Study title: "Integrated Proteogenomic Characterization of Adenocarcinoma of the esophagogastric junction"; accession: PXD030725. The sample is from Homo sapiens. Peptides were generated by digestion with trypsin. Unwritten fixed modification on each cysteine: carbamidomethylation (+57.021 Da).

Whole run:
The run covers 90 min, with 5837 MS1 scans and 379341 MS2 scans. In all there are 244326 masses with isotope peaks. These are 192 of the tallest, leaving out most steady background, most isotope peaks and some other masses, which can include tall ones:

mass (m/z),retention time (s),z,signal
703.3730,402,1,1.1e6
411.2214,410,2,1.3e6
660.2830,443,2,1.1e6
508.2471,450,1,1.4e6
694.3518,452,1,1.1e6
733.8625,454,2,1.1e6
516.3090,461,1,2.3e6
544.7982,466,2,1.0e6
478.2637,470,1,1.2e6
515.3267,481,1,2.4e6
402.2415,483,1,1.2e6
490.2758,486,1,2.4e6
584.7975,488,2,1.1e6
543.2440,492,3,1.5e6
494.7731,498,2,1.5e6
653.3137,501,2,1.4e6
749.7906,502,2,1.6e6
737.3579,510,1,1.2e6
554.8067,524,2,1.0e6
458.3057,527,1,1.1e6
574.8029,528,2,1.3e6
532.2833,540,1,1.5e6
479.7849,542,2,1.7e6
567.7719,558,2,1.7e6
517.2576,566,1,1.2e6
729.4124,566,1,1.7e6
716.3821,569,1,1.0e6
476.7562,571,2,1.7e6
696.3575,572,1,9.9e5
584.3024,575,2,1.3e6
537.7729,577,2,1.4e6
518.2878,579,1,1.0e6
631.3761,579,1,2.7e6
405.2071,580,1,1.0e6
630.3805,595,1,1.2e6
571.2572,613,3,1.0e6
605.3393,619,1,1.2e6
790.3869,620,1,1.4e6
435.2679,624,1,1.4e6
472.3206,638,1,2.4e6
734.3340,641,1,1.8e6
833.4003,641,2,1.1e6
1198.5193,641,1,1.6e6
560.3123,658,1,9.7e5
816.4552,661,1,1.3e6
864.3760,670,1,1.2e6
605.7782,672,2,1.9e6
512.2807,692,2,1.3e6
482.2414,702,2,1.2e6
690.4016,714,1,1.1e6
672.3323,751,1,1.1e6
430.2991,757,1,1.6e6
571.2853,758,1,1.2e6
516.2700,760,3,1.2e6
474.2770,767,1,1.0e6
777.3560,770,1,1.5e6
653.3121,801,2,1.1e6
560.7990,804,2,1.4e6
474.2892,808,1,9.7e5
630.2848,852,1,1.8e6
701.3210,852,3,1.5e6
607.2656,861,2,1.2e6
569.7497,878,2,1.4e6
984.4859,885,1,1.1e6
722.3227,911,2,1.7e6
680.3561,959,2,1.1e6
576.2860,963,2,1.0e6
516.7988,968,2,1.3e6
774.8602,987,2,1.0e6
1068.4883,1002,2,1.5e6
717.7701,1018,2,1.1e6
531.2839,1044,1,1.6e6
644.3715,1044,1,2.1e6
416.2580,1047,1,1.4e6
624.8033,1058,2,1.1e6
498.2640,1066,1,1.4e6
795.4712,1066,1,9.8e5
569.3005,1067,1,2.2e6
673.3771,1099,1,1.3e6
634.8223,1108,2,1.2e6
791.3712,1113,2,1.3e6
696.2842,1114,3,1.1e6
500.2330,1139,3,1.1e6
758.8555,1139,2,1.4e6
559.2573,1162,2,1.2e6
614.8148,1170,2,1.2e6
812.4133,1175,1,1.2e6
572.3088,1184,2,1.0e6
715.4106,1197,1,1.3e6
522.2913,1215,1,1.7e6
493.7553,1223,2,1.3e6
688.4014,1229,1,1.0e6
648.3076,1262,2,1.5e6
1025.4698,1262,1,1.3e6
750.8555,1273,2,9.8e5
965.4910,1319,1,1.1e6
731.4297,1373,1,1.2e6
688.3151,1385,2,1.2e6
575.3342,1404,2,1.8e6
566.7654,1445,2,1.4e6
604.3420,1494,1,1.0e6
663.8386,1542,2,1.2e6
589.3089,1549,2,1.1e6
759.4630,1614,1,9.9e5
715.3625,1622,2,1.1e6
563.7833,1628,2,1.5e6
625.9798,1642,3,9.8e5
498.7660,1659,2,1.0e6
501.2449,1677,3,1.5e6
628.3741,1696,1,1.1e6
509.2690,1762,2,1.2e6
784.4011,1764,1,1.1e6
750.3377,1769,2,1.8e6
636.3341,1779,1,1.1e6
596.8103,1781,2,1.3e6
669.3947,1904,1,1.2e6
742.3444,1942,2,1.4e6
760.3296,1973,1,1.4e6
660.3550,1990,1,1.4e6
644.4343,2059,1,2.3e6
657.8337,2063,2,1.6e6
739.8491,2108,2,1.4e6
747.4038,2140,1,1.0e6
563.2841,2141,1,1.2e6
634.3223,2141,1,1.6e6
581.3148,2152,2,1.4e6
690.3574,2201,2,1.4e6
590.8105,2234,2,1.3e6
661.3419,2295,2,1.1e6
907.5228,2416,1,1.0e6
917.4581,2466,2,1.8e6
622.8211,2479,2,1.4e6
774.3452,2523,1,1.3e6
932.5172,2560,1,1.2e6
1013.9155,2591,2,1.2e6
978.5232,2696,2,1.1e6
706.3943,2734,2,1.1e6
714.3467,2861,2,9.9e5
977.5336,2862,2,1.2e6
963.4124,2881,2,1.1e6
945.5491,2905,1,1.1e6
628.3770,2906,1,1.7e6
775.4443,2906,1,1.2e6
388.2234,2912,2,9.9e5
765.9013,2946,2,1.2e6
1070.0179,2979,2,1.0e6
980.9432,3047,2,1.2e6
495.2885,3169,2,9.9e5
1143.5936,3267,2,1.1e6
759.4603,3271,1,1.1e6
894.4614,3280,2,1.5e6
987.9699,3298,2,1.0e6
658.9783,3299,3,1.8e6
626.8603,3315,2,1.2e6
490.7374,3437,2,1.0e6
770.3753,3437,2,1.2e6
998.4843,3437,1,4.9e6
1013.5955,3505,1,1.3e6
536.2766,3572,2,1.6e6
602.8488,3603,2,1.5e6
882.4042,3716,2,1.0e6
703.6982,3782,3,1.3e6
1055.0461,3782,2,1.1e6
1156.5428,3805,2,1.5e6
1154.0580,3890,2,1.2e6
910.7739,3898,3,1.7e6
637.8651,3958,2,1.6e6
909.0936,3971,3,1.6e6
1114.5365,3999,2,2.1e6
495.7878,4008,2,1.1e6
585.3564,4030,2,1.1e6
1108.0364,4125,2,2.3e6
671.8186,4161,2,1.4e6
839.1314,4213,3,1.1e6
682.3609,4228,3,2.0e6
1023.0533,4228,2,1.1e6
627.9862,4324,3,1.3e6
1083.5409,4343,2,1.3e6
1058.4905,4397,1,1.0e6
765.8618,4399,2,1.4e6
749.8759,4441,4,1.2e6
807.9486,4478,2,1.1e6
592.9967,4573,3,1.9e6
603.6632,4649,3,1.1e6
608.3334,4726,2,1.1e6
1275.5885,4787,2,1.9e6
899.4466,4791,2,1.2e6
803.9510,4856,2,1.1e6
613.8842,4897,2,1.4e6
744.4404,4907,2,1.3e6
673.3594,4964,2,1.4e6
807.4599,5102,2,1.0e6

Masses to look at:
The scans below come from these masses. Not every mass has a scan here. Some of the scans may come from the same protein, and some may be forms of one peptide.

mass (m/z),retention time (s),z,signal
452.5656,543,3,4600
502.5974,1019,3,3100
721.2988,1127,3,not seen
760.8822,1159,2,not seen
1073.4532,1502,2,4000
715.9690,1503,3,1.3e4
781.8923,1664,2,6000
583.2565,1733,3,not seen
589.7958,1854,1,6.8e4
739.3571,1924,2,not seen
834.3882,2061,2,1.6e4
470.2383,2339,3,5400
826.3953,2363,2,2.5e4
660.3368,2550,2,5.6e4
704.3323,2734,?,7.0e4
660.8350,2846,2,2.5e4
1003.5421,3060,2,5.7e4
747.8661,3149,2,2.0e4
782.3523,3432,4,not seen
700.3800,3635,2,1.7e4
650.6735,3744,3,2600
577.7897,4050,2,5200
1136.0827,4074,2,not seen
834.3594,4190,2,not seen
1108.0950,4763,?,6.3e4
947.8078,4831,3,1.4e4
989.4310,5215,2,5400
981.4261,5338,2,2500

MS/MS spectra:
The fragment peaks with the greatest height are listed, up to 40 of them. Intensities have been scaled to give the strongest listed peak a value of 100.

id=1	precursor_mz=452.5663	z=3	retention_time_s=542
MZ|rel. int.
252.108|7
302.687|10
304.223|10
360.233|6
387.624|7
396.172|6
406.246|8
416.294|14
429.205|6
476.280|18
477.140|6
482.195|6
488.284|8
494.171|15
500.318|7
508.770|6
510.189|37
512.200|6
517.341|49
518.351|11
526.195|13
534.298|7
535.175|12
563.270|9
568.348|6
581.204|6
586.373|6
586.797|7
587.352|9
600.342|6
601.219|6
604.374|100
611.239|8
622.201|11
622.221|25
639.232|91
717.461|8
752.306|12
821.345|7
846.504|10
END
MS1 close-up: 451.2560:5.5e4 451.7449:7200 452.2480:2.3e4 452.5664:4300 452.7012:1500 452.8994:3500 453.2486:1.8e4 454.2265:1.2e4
Identified fragments: none made
Candidate peptides: unassigned

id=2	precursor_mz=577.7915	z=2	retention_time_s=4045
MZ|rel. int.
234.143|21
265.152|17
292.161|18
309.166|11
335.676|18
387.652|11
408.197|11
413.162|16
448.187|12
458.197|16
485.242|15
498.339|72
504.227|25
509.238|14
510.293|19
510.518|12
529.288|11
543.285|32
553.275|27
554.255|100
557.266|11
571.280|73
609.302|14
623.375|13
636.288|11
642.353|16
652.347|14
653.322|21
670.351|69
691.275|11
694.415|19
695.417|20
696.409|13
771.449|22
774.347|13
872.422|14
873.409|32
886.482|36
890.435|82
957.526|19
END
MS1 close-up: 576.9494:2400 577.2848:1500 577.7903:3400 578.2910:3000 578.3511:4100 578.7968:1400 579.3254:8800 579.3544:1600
Identified fragments: 265.15 (y2 +VF), 485.24 (y4 +YG), 458.20 (b5), 571.28 (b6 +I), 670.35 (b7 +V), 890.44 (b9 +YG), 553.28 (b6-H2O), 554.26 (b6-NH3), 652.35 (b7-H2O), 653.32 (b7-NH3), 872.42 (b9-H2O), 873.41 (b9-NH3), 543.29 (a6), 642.35 (a7)
Candidate peptides:
1. QASGNIVYGVF	favoured
Source protein: Gamma-interferon-inducible protein 16 (IFI16, Q16666), if the peptide is right

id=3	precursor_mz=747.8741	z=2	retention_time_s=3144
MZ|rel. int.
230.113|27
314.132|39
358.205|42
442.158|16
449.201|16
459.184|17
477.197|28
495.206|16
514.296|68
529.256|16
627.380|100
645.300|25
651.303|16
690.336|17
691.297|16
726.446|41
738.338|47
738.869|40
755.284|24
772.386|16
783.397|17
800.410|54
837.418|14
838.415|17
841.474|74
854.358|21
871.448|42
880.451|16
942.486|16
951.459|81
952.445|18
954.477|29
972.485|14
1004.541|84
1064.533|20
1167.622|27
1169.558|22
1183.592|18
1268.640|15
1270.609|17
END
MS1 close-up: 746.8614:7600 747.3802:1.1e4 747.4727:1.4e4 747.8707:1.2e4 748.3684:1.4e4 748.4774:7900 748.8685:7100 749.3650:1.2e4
Identified fragments: 529.26 (b4), 800.41 (b7 +ATV), 871.45 (b8 +A), 972.49 (b9 +T), 954.48 (b9-H2O), 1183.59 (b11-H2O), 738.87 (precursor-H2O++)
Candidate peptides:
1. IMFHATVATQTQF	favoured
Source protein: Gamma-interferon-inducible protein 16 (IFI16, Q16666), if the peptide is right

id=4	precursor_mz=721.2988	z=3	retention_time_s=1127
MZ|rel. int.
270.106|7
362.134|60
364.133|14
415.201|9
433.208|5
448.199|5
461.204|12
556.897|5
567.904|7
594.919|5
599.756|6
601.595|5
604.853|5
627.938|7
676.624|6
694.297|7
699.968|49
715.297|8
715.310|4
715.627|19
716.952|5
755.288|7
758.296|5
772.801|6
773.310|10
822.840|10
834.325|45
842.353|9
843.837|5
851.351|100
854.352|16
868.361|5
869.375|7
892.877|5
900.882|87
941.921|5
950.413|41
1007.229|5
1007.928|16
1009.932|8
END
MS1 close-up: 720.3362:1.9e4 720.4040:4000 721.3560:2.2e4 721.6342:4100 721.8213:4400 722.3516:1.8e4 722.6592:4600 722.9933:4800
Identified fragments: 448.20 (y4), 834.33 (y7 +PCE), 599.76 (y10++ +HNI), 822.84 (y14++), 851.35 (y15++ +G), 900.88 (y16++ +V), 950.41 (y17++ +V), 1007.93 (y18++ +D), 362.13 (b3 +M(+15.99)DV), 461.20 (b4 +V), 842.35 (y15-H2O++), 433.21 (a4), 699.97 (precursor-CH4SO+++), 715.30 (precursor-H2O+++), 715.63 (precursor-NH3+++)
Candidate peptides:
1. M(+15.99)DVVGTGQCHNIPCEEGDK	probable
Source protein: Gamma-interferon-inducible protein 16 (IFI16, Q16666)

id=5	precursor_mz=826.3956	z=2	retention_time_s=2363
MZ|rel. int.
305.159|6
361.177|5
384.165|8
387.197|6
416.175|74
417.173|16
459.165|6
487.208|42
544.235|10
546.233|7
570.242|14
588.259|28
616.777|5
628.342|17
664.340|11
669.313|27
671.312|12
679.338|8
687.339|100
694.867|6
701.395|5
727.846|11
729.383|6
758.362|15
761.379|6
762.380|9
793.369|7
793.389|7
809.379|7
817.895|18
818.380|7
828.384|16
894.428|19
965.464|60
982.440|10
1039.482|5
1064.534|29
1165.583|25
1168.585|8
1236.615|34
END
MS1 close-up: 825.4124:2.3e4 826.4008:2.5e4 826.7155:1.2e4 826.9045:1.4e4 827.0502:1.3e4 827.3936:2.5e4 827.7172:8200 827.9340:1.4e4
Identified fragments: 664.34 (y5), 793.39 (y6 +E), 894.43 (y7 +T), 965.46 (y8 +A), 1064.53 (y9 +V), 1165.58 (y10 +T), 1236.62 (y11 +A), 416.18 (b3 +MFH), 487.21 (b4 +A), 588.26 (b5 +T), 758.36 (b7 +VA), 305.16 (y2-NH3), 570.24 (b5-H2O), 669.31 (b6-H2O)
Candidate peptides:
1. MFHATVATENEVFR	secure
Source protein: Gamma-interferon-inducible protein 16 (IFI16, Q16666)

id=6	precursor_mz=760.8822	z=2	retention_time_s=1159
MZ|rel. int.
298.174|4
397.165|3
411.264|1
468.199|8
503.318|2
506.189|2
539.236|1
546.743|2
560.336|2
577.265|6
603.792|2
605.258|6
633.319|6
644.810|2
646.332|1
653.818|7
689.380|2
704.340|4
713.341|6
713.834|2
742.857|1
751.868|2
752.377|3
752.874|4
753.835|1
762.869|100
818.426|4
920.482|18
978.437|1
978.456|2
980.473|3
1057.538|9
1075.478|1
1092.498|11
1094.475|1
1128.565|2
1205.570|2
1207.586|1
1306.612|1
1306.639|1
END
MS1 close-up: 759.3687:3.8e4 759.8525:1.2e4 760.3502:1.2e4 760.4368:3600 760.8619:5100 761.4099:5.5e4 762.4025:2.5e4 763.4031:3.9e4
Identified fragments: 503.32 (y4), 560.34 (y5 +G), 689.38 (y6 +E), 818.43 (y7 +E), 978.46 (y8 +C), 1092.50 (y9 +N), 1205.57 (y10 +I), 1306.64 (y11 +T), 653.82 (y11++), 704.34 (y12++ +T), 1075.48 (y9-NH3), 644.81 (y11-H2O++), 298.17 (b3-H2O), 411.26 (b4-H2O), 751.87 (precursor-H2O++), 752.38 (precursor-NH3++), 752.87 (precursor-NH3++ isotope)
Candidate peptides:
1. LTTINCEEGDKLK	secure
Source protein: Gamma-interferon-inducible protein 16 (IFI16, Q16666)

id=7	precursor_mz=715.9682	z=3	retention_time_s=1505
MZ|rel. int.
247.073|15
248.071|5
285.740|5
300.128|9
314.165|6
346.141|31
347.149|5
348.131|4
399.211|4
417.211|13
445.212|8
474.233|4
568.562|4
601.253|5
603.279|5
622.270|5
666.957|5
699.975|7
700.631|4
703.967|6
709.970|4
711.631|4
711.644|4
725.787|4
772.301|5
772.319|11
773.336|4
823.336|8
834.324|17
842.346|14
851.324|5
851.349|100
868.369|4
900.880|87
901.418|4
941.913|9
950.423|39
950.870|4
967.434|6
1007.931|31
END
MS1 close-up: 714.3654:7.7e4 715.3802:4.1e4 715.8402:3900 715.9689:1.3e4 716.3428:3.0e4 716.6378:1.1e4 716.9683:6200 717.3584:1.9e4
Relative to scan 4, this peptide measures about 15.99 Da lighter. The peaks in common include that scan's y7, y15++, y16++, y17++ and y18++. Moved by the same mass: scan 4's b3 to 346.14, b4 to 445.21.
Identified fragments: 834.32 (y7), 772.32 (y13++), 851.35 (y15++ +GT), 900.88 (y16++ +V), 950.42 (y17++ +V), 1007.93 (y18++ +D), 247.07 (b2 +MD), 346.14 (b3 +V), 445.21 (b4 +V), 603.28 (b6 +GT), 842.35 (y15-H2O++), 941.91 (y17-NH3++), 709.97 (precursor-H2O+++)
Candidate peptides:
1. MDVVGTGQCHNIPCEEGDK	probable
Source protein: Gamma-interferon-inducible protein 16 (IFI16, Q16666)

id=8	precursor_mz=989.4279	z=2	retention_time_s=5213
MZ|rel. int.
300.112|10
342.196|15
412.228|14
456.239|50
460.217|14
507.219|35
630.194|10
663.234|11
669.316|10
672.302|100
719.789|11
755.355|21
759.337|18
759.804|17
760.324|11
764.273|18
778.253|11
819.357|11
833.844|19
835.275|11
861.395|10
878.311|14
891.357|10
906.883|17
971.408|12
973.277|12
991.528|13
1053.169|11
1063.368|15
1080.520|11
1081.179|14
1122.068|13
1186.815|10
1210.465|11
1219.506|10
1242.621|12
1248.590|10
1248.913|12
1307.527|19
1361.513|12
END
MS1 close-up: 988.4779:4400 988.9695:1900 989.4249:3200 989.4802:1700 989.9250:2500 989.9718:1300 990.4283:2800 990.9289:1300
Identified fragments: 460.22 (y3 +FFF), 672.30 (y5 +PD), 759.34 (y6 +S), 342.20 (b3 +DIL), 456.24 (b4 +N), 755.36 (b7 +PDS), 1219.51 (b11), 971.41 (b9-H2O), 507.22 (internal PDFF)
Candidate peptides:
1. DILNPDSSM(+15.99)ETSPDFFF	probable
Source protein: Gamma-interferon-inducible protein 16 (IFI16, Q16666)

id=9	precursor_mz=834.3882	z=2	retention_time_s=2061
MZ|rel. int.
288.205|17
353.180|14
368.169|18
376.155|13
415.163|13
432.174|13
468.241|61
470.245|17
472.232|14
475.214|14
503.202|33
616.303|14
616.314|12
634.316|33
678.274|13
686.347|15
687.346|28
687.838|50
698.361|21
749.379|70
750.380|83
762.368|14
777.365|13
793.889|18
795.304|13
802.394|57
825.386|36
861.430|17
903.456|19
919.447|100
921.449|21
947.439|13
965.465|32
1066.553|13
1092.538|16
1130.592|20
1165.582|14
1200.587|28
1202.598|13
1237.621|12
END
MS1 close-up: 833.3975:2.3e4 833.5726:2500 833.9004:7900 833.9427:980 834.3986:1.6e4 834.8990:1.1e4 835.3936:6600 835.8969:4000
Compared with scan 5, the neutral mass is about 15.99 Da heavier. Shared peaks include scan 5's y8 and y10. Shifted by that mass: scan 5's b4 to 503.20.
Identified fragments: 965.47 (y8), 1165.58 (y10 +TV), 687.35 (y12++ +HA), 432.17 (b3 +M(+15.99)FH), 503.20 (b4 +A), 368.17 (b3-CH4SO), 475.21 (a4), 802.39 (precursor-CH4SO++), 825.39 (precursor-H2O++)
Candidate peptides:
1. M(+15.99)FHATVATENEVFR	probable
Source protein: Gamma-interferon-inducible protein 16 (IFI16, Q16666)

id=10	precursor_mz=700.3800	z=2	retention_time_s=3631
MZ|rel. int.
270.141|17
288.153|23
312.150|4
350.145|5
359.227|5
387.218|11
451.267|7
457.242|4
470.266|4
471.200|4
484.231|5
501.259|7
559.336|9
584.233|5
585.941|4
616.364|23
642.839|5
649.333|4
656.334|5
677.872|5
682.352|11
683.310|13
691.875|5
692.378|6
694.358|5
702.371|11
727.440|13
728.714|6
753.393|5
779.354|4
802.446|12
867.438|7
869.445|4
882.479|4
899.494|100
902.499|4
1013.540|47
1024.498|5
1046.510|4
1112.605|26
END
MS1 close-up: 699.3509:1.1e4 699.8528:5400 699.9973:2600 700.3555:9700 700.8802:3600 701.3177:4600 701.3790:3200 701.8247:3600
Identified fragments: 559.34 (y5), 616.36 (y6 +G), 802.45 (y7 +W), 899.49 (y8 +P), 1013.54 (y9 +N), 1112.61 (y10 +V), 288.15 (b3 +STV), 387.22 (b4 +V), 501.26 (b5 +N), 882.48 (y8-NH3), 270.14 (b3-H2O), 484.23 (b5-NH3), 359.23 (a4), 691.88 (precursor-NH3++), 682.35 (internal PWGEVL), 692.38 (precursor-NH3++ isotope)
Candidate peptides:
1. STVVNPWGEVLAK	secure
Source protein: Omega-amidase NIT2 (NIT2, Q9NQR4)

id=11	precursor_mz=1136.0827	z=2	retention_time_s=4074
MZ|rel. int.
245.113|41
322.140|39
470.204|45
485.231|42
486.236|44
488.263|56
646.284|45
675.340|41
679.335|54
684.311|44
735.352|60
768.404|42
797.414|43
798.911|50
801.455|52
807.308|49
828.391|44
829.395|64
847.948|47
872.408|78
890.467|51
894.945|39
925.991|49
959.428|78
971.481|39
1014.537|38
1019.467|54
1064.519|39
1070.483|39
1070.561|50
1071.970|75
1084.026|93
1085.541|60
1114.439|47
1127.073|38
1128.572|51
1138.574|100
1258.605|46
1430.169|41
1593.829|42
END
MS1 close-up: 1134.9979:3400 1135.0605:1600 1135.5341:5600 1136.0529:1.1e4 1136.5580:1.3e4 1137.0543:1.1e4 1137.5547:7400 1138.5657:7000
Identified fragments: 1593.83 (y15), 797.41 (y15++), 890.47 (y16++ +W), 925.99 (y17++ +A), 322.14 (b3 +ASY), 735.35 (b7), 872.41 (b8 +H), 959.43 (b9 +S), 1258.61 (b12 +TVV), 828.39 (b15++ +NPW), 1127.07 (precursor-H2O++), 470.20 (internal PWGE)
Candidate peptides:
1. ASYVAWGHSTVVNPWGEVLAK	probable
Source protein: Omega-amidase NIT2 (NIT2, Q9NQR4)

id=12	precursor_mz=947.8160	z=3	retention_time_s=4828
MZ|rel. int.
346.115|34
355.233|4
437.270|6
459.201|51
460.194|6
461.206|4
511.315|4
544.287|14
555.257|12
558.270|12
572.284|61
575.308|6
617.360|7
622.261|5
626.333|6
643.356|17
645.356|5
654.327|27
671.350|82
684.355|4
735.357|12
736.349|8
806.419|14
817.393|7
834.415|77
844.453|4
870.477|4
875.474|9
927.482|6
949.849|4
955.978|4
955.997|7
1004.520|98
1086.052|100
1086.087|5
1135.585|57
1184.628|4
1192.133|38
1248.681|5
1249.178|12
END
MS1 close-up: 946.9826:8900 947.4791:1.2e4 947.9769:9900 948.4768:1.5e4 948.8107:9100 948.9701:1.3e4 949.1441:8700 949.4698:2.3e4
Identified fragments: 575.31 (y9++), 927.48 (y16++), 956.00 (y17++ +G), 1004.52 (y18++ +P), 1086.05 (y19++ +Y), 1135.59 (y20++ +V), 1192.13 (y21++ +L), 1248.68 (y22++ +L), 875.47 (y23+++ +Q), 346.12 (b3 +GCQ), 459.20 (b4 +L), 572.28 (b5 +L), 671.35 (b6 +V), 834.42 (b7 +Y), 555.26 (b5-NH3), 654.33 (b6-NH3), 817.39 (b7-NH3), 544.29 (a5), 643.36 (a6), 806.42 (a7), 355.23 (internal QLL), 1249.18 (y22++ isotope)
Candidate peptides:
1. GCQLLVYPGAFNLTTGPAHWELLQR	probable
Source protein: Omega-amidase NIT2 (NIT2, Q9NQR4)

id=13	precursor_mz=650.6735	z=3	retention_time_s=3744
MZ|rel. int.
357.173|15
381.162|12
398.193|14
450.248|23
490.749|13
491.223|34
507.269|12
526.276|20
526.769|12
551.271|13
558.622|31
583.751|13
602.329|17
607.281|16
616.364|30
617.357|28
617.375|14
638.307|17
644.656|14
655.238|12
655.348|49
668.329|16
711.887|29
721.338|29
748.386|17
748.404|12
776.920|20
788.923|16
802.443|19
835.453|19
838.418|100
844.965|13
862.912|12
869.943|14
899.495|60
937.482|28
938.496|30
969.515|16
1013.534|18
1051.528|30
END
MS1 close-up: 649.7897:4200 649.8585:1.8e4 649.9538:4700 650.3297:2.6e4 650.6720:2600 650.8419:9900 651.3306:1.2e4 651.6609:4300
Relative to scan 10, the neutral mass is about 550.25 Da heavier. Shared peaks include scan 10's y6, y7, y8 and y9. Shifted by that mass: that scan's b3 to 838.42 (b8 here), b4 to 937.48 (b9 here), b5 to 1051.53 (b10 here).
Identified fragments: 616.36 (y6), 802.44 (y7 +W), 899.50 (y8 +P), 450.25 (y8++), 1013.53 (y9 +N), 507.27 (y9++), 551.27 (b5), 638.31 (b6 +S), 838.42 (b8 +TV), 937.48 (b9 +V), 1051.53 (b10 +N), 526.28 (b10++), 721.34 (b7-H2O)
Candidate peptides:
1. VAWGHSTVVNPWGEVLAK	probable
Source protein: Omega-amidase NIT2 (NIT2, Q9NQR4)

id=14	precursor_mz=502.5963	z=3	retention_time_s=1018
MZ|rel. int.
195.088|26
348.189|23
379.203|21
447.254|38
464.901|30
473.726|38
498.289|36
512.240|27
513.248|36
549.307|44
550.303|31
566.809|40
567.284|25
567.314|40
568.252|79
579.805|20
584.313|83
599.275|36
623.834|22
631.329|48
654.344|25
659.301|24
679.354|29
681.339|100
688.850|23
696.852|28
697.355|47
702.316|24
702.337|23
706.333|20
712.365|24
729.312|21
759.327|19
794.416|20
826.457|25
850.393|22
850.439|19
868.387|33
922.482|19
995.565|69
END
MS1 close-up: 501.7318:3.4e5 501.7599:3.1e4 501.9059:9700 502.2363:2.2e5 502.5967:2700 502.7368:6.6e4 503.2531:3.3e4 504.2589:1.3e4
Identified fragments: 348.19 (y3 +SNK), 447.25 (y4 +V), 584.31 (y5 +H), 712.37 (y6 +Q), 995.57 (y9 +GII), 498.29 (y9++), 566.81 (y10++ +H), 631.33 (y11++ +E), 696.85 (y12++ +M), 464.90 (y12+++), 568.25 (b5), 681.34 (b6 +I), 794.42 (b7 +I), 922.48 (b8 +Q), 579.81 (b10++ +HV), 567.28 (y5-NH3), 195.09 (internal HG), 567.31 (y10++ isotope), 697.36 (y12++ isotope)
Candidate peptides:
1. LMEHGIIQHVSNK	secure
Source protein: DEP domain-containing mTOR-interacting protein (DEPTOR, Q8TB45)

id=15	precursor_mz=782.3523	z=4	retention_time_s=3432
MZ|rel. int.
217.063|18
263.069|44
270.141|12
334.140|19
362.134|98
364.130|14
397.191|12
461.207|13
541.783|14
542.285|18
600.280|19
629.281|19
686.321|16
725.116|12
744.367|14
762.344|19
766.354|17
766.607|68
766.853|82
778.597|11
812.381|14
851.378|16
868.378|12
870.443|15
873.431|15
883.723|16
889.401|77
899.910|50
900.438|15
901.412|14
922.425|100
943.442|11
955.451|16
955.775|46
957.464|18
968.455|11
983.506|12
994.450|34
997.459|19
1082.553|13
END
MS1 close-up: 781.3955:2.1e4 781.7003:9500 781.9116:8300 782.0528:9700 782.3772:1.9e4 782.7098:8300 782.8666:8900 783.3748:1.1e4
Identified fragments: 629.28 (y4), 870.44 (y6 +QL), 983.51 (y7 +L), 851.38 (y13++), 899.91 (y14++ +P), 600.28 (y14+++), 889.40 (y22+++), 922.43 (y23+++ +V), 955.45 (y24+++ +V), 263.07 (b2 +M(+15.99)D), 362.13 (b3 +V), 461.21 (b4 +V), 334.14 (a3), 766.35 (precursor-CH4SO++++)
Candidate peptides:
1. M(+15.99)DVVGTGQCHNIPCEEGDKLQLFCFR	probable
Source protein: Gamma-interferon-inducible protein 16 (IFI16, Q16666)

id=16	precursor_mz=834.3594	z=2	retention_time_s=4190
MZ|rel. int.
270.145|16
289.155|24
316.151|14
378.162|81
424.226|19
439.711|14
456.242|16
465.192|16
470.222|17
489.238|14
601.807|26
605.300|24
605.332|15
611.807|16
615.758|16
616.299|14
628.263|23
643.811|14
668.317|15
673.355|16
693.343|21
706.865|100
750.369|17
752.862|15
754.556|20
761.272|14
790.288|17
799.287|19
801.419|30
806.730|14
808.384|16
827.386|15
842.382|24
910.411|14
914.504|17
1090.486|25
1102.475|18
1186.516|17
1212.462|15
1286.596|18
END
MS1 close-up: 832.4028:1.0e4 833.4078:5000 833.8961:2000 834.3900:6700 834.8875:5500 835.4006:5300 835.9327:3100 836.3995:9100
Identified fragments: 378.16 (y3 +PDF), 465.19 (y4 +S), 1212.46 (y11), 456.24 (b4), 668.32 (b6 +PD), 842.38 (b8 +SS), 1102.48 (b10 +ME)
Candidate peptides:
1. DILNPDSSMETSPDF	probable
Source protein: Gamma-interferon-inducible protein 16 (IFI16, Q16666)

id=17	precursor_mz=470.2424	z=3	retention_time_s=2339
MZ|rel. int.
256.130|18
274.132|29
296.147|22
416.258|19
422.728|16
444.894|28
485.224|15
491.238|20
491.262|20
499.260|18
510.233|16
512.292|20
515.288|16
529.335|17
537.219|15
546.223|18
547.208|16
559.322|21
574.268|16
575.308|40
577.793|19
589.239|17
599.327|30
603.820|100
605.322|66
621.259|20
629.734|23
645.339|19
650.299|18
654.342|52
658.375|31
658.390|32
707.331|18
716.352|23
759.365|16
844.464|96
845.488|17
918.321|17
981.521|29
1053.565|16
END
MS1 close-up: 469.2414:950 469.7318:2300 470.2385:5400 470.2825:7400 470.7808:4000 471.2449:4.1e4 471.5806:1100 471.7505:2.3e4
Identified fragments: 416.26 (y3 +LQR), 529.34 (y4 +L), 658.39 (y5 +E), 844.46 (y6 +W), 422.73 (y6++), 981.52 (y7 +H), 491.26 (y7++), 575.31 (y9++ +PA), 603.82 (y10++ +G), 654.34 (y11++ +T), 645.34 (y11-H2O++), 274.13 (b6-H2O++), 256.13 (internal TGP)
Candidate peptides:
1. TTGPAHWELLQR	secure
Source protein: Omega-amidase NIT2 (NIT2, Q9NQR4)

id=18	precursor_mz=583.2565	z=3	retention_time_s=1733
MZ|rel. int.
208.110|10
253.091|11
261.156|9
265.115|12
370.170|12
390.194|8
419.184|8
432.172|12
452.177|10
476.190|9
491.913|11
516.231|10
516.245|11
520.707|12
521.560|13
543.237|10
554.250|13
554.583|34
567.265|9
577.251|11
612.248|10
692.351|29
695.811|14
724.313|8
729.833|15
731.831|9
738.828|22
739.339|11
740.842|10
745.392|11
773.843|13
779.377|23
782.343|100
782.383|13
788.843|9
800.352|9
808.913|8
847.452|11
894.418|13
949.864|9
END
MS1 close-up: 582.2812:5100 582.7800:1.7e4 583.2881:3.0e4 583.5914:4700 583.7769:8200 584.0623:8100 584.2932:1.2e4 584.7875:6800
Identified fragments: 692.35 (y5), 779.38 (y6 +S), 390.19 (y6++), 894.42 (y7 +D), 516.25 (y8++ +H), 738.83 (y12++), 782.34 (y13++ +S), 554.25 (y14+++ +P), 577.25 (b11++), 729.83 (y12-H2O++), 773.84 (y13-NH3++), 476.19 (b9-H2O++), 253.09 (internal HD), 432.17 (internal SSQE)
Candidate peptides:
1. SPSSQETHDSPFCLR	secure
Source protein: DEP domain-containing mTOR-interacting protein (DEPTOR, Q8TB45)

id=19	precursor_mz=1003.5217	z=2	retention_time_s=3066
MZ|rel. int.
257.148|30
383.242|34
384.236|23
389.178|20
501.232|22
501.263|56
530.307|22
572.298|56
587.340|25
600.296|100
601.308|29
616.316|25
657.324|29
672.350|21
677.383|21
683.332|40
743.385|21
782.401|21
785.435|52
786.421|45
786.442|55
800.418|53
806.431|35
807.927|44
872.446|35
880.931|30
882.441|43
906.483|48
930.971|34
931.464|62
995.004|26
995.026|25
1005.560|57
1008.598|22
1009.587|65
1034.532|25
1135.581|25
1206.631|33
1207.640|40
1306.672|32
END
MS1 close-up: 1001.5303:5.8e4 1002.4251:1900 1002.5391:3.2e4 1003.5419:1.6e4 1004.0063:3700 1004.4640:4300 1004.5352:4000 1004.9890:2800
Identified fragments: 383.24 (y3 +HVK), 530.31 (y4 +F), 677.38 (y5 +F), 906.48 (y7 +TQ), 1034.53 (y8 +Q), 1135.58 (y9 +T), 1206.63 (y10 +A), 807.93 (y14++), 600.30 (b5), 800.42 (b7 +TV), 601.31 (b11++), 880.93 (b15++), 872.45 (y15-H2O++), 683.33 (b6-H2O), 782.40 (b7-H2O), 995.00 (precursor-NH3++), 1207.64 (y10 isotope)
Candidate peptides:
1. IMFHATVATQTQFFHVK	secure
Source protein: Gamma-interferon-inducible protein 16 (IFI16, Q16666)

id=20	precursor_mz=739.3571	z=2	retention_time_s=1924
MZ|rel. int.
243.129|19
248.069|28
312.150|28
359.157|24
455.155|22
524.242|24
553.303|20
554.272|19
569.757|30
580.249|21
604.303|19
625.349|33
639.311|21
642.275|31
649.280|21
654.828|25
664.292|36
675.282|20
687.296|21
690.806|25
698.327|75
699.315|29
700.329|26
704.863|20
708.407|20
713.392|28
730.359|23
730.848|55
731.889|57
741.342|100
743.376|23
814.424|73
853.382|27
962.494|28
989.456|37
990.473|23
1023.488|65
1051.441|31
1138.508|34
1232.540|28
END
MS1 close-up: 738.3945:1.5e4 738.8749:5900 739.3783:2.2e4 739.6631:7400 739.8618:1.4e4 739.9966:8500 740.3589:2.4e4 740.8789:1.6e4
Identified fragments: 814.42 (y7), 359.16 (b3 +KDD), 664.29 (b6 +GTF), 989.46 (b9 +PLD), 1232.54 (b11 +NE), 730.36 (precursor-H2O++), 730.85 (precursor-NH3++)
Candidate peptides:
1. KDDGTFPLDNEVK	probable
Source protein: DEP domain-containing mTOR-interacting protein (DEPTOR, Q8TB45)

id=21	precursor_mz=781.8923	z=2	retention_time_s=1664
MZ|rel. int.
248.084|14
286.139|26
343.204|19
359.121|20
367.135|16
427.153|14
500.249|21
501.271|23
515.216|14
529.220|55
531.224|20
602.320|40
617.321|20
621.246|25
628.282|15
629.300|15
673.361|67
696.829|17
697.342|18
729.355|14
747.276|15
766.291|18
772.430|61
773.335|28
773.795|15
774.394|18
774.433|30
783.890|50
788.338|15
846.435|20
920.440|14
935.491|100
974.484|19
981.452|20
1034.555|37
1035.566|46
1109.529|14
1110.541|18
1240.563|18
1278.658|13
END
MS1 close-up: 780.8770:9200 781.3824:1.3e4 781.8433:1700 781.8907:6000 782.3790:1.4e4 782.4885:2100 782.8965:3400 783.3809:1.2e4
Identified fragments: 343.20 (y3 +PAR), 501.27 (y5 +AS), 602.32 (y6 +T), 673.36 (y7 +A), 772.43 (y8 +V), 935.49 (y9 +Y), 1034.56 (y10 +V), 696.83 (y13++ +DN(+0.98)Q), 286.14 (b3 +AVD), 529.22 (b5 +N(+0.98)Q), 628.28 (b6 +V), 773.34 (b7-H2O), 1035.57 (y10 isotope)
Candidate peptides:
1. AVDN(+0.98)QVYVATASPAR	favoured
2. AVDNQ(+0.98)VYVATASPAR	outside chance
Source protein: Omega-amidase NIT2 (NIT2, Q9NQR4)

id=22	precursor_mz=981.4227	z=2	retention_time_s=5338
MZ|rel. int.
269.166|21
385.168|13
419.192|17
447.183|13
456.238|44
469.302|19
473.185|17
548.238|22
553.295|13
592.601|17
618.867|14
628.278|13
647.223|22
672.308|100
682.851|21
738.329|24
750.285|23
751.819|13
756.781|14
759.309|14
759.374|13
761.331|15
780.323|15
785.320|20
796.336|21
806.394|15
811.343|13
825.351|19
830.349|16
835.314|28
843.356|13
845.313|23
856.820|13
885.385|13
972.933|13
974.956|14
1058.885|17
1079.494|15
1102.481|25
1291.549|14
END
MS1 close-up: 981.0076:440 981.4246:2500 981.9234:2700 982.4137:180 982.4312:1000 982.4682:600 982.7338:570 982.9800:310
Identified fragments: 672.31 (y5), 456.24 (b4), 553.30 (b5 +P), 1102.48 (b10), 738.33 (b7-NH3), 825.35 (b8-NH3), 972.93 (precursor-NH3++)
Candidate peptides:
1. DILNPDSSMETSPDFFF	probable
Source protein: Gamma-interferon-inducible protein 16 (IFI16, Q16666)

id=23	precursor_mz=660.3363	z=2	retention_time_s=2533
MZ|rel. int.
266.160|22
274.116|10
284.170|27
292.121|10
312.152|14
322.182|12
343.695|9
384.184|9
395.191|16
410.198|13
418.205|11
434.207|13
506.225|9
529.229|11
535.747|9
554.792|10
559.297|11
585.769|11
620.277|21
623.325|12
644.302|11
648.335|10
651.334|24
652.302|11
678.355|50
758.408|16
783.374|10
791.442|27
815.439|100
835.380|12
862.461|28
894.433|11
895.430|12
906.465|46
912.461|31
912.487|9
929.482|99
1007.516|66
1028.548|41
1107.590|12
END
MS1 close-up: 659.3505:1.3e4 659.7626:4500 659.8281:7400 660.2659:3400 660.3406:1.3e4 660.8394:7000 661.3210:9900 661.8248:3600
Identified fragments: 284.17 (y2 +HK), 815.44 (y7), 929.48 (y8 +N), 1028.55 (y9 +V), 266.16 (y2-H2O), 912.46 (y8-NH3), 274.12 (b3-H2O), 644.30 (b7-NH3), 651.33 (precursor-H2O++), 418.21 (internal FVNG)
Candidate peptides:
1. GSFVNGVFEVHK	probable
Source protein: Gamma-interferon-inducible protein 16 (IFI16, Q16666)
Probable second peptide in the scan: DPVTDIPYATAR [z=2] - 312.15 (b3), 678.36 (y6), 791.44 (y7), 906.47 (y8), 1007.52 (y9)

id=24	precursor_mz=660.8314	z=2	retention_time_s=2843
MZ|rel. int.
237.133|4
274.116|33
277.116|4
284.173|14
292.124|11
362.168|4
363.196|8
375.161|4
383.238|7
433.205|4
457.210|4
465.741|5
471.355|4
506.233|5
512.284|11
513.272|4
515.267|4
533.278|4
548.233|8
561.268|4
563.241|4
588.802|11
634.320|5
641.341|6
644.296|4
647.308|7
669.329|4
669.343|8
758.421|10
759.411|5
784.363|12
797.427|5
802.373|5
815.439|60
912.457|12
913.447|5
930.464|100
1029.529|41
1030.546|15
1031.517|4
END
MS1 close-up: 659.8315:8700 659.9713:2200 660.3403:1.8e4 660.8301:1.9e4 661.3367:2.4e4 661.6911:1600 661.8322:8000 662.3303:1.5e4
Relative to scan 23, this peptide measures about 0.99 Da heavier. The peaks in common include that scan's y2 and y7. Shifted by that mass: that scan's y8 to 930.46, y9 to 1029.53.
Identified fragments: 284.17 (y2 +HK), 383.24 (y3 +V), 512.28 (y4 +E), 758.42 (y6 +VF), 815.44 (y7 +G), 930.46 (y8 +N(+0.98)), 465.74 (y8++), 1029.53 (y9 +V), 515.27 (y9++), 588.80 (y10++ +F), 292.12 (b3 +GSF), 506.23 (b5 +VN(+0.98)), 563.24 (b6 +G), 641.34 (y5-H2O), 797.43 (y7-H2O), 912.46 (y8-H2O), 913.45 (y8-NH3), 274.12 (b3-H2O), 644.30 (b7-H2O), 237.13 (internal VH), 277.12 (internal FE), 362.17 (internal FVN(+0.98)), 433.21 (internal GVFE)
Candidate peptides:
1. GSFVN(+0.98)GVFEVHK	secure
Source protein: Gamma-interferon-inducible protein 16 (IFI16, Q16666)

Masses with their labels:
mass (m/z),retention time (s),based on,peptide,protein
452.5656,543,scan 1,unlabelled,-
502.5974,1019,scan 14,LMEHGIIQHVSNK,DEPTOR
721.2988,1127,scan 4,M(+15.99)DVVGTGQCHNIPCEEGDK,IFI16
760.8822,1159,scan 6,LTTINCEEGDKLK,IFI16
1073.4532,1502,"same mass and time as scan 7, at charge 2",MDVVGTGQCHNIPCEEGDK,IFI16
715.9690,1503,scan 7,MDVVGTGQCHNIPCEEGDK,IFI16
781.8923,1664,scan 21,AVDN(+0.98)QVYVATASPAR (site uncertain),NIT2
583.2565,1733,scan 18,SPSSQETHDSPFCLR,DEPTOR
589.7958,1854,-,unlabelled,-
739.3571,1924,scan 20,KDDGTFPLDNEVK,DEPTOR
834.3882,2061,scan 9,M(+15.99)FHATVATENEVFR,IFI16
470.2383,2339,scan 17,TTGPAHWELLQR,NIT2
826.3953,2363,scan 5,MFHATVATENEVFR,IFI16
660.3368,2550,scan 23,GSFVNGVFEVHK,IFI16
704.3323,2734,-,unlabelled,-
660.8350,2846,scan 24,GSFVN(+0.98)GVFEVHK,IFI16
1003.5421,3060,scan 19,IMFHATVATQTQFFHVK,IFI16
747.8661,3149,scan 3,IMFHATVATQTQF (uncertain),"IFI16, if the peptide is right"
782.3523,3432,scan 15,M(+15.99)DVVGTGQCHNIPCEEGDKLQLFCFR,IFI16
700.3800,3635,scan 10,STVVNPWGEVLAK,NIT2
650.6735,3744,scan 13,VAWGHSTVVNPWGEVLAK,NIT2
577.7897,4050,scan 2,QASGNIVYGVF (uncertain),"IFI16, if the peptide is right"
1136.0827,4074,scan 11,ASYVAWGHSTVVNPWGEVLAK,NIT2
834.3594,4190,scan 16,DILNPDSSMETSPDF,IFI16
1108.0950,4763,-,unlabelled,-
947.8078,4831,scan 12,GCQLLVYPGAFNLTTGPAHWELLQR,NIT2
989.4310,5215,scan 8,DILNPDSSM(+15.99)ETSPDFFF,IFI16
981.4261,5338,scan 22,DILNPDSSMETSPDFFF,IFI16

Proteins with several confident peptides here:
- Scans 4, 5, 6, 7, 8, 9, 15, 16, 19, 22, 23 and 24: 8 peptides of Gamma-interferon-inducible protein 16 (IFI16, Q16666). These scans cover residues 227-243, 343-368, 599-612, 684-695, 722-734 and 769-785 of its 785 residues. Scans 2 and 3 may belong here too.
- Scans 10, 11, 12, 13, 17 and 21: 6 peptides of Omega-amidase NIT2 (NIT2, Q9NQR4). These scans cover residues 169-193, 196-210 and 214-234 of its 276 residues.
- Scans 14, 18 and 20: 3 peptides of DEP domain-containing mTOR-interacting protein (DEPTOR, Q8TB45). These scans cover residues 119-131, 193-205 and 235-249 of its 409 residues.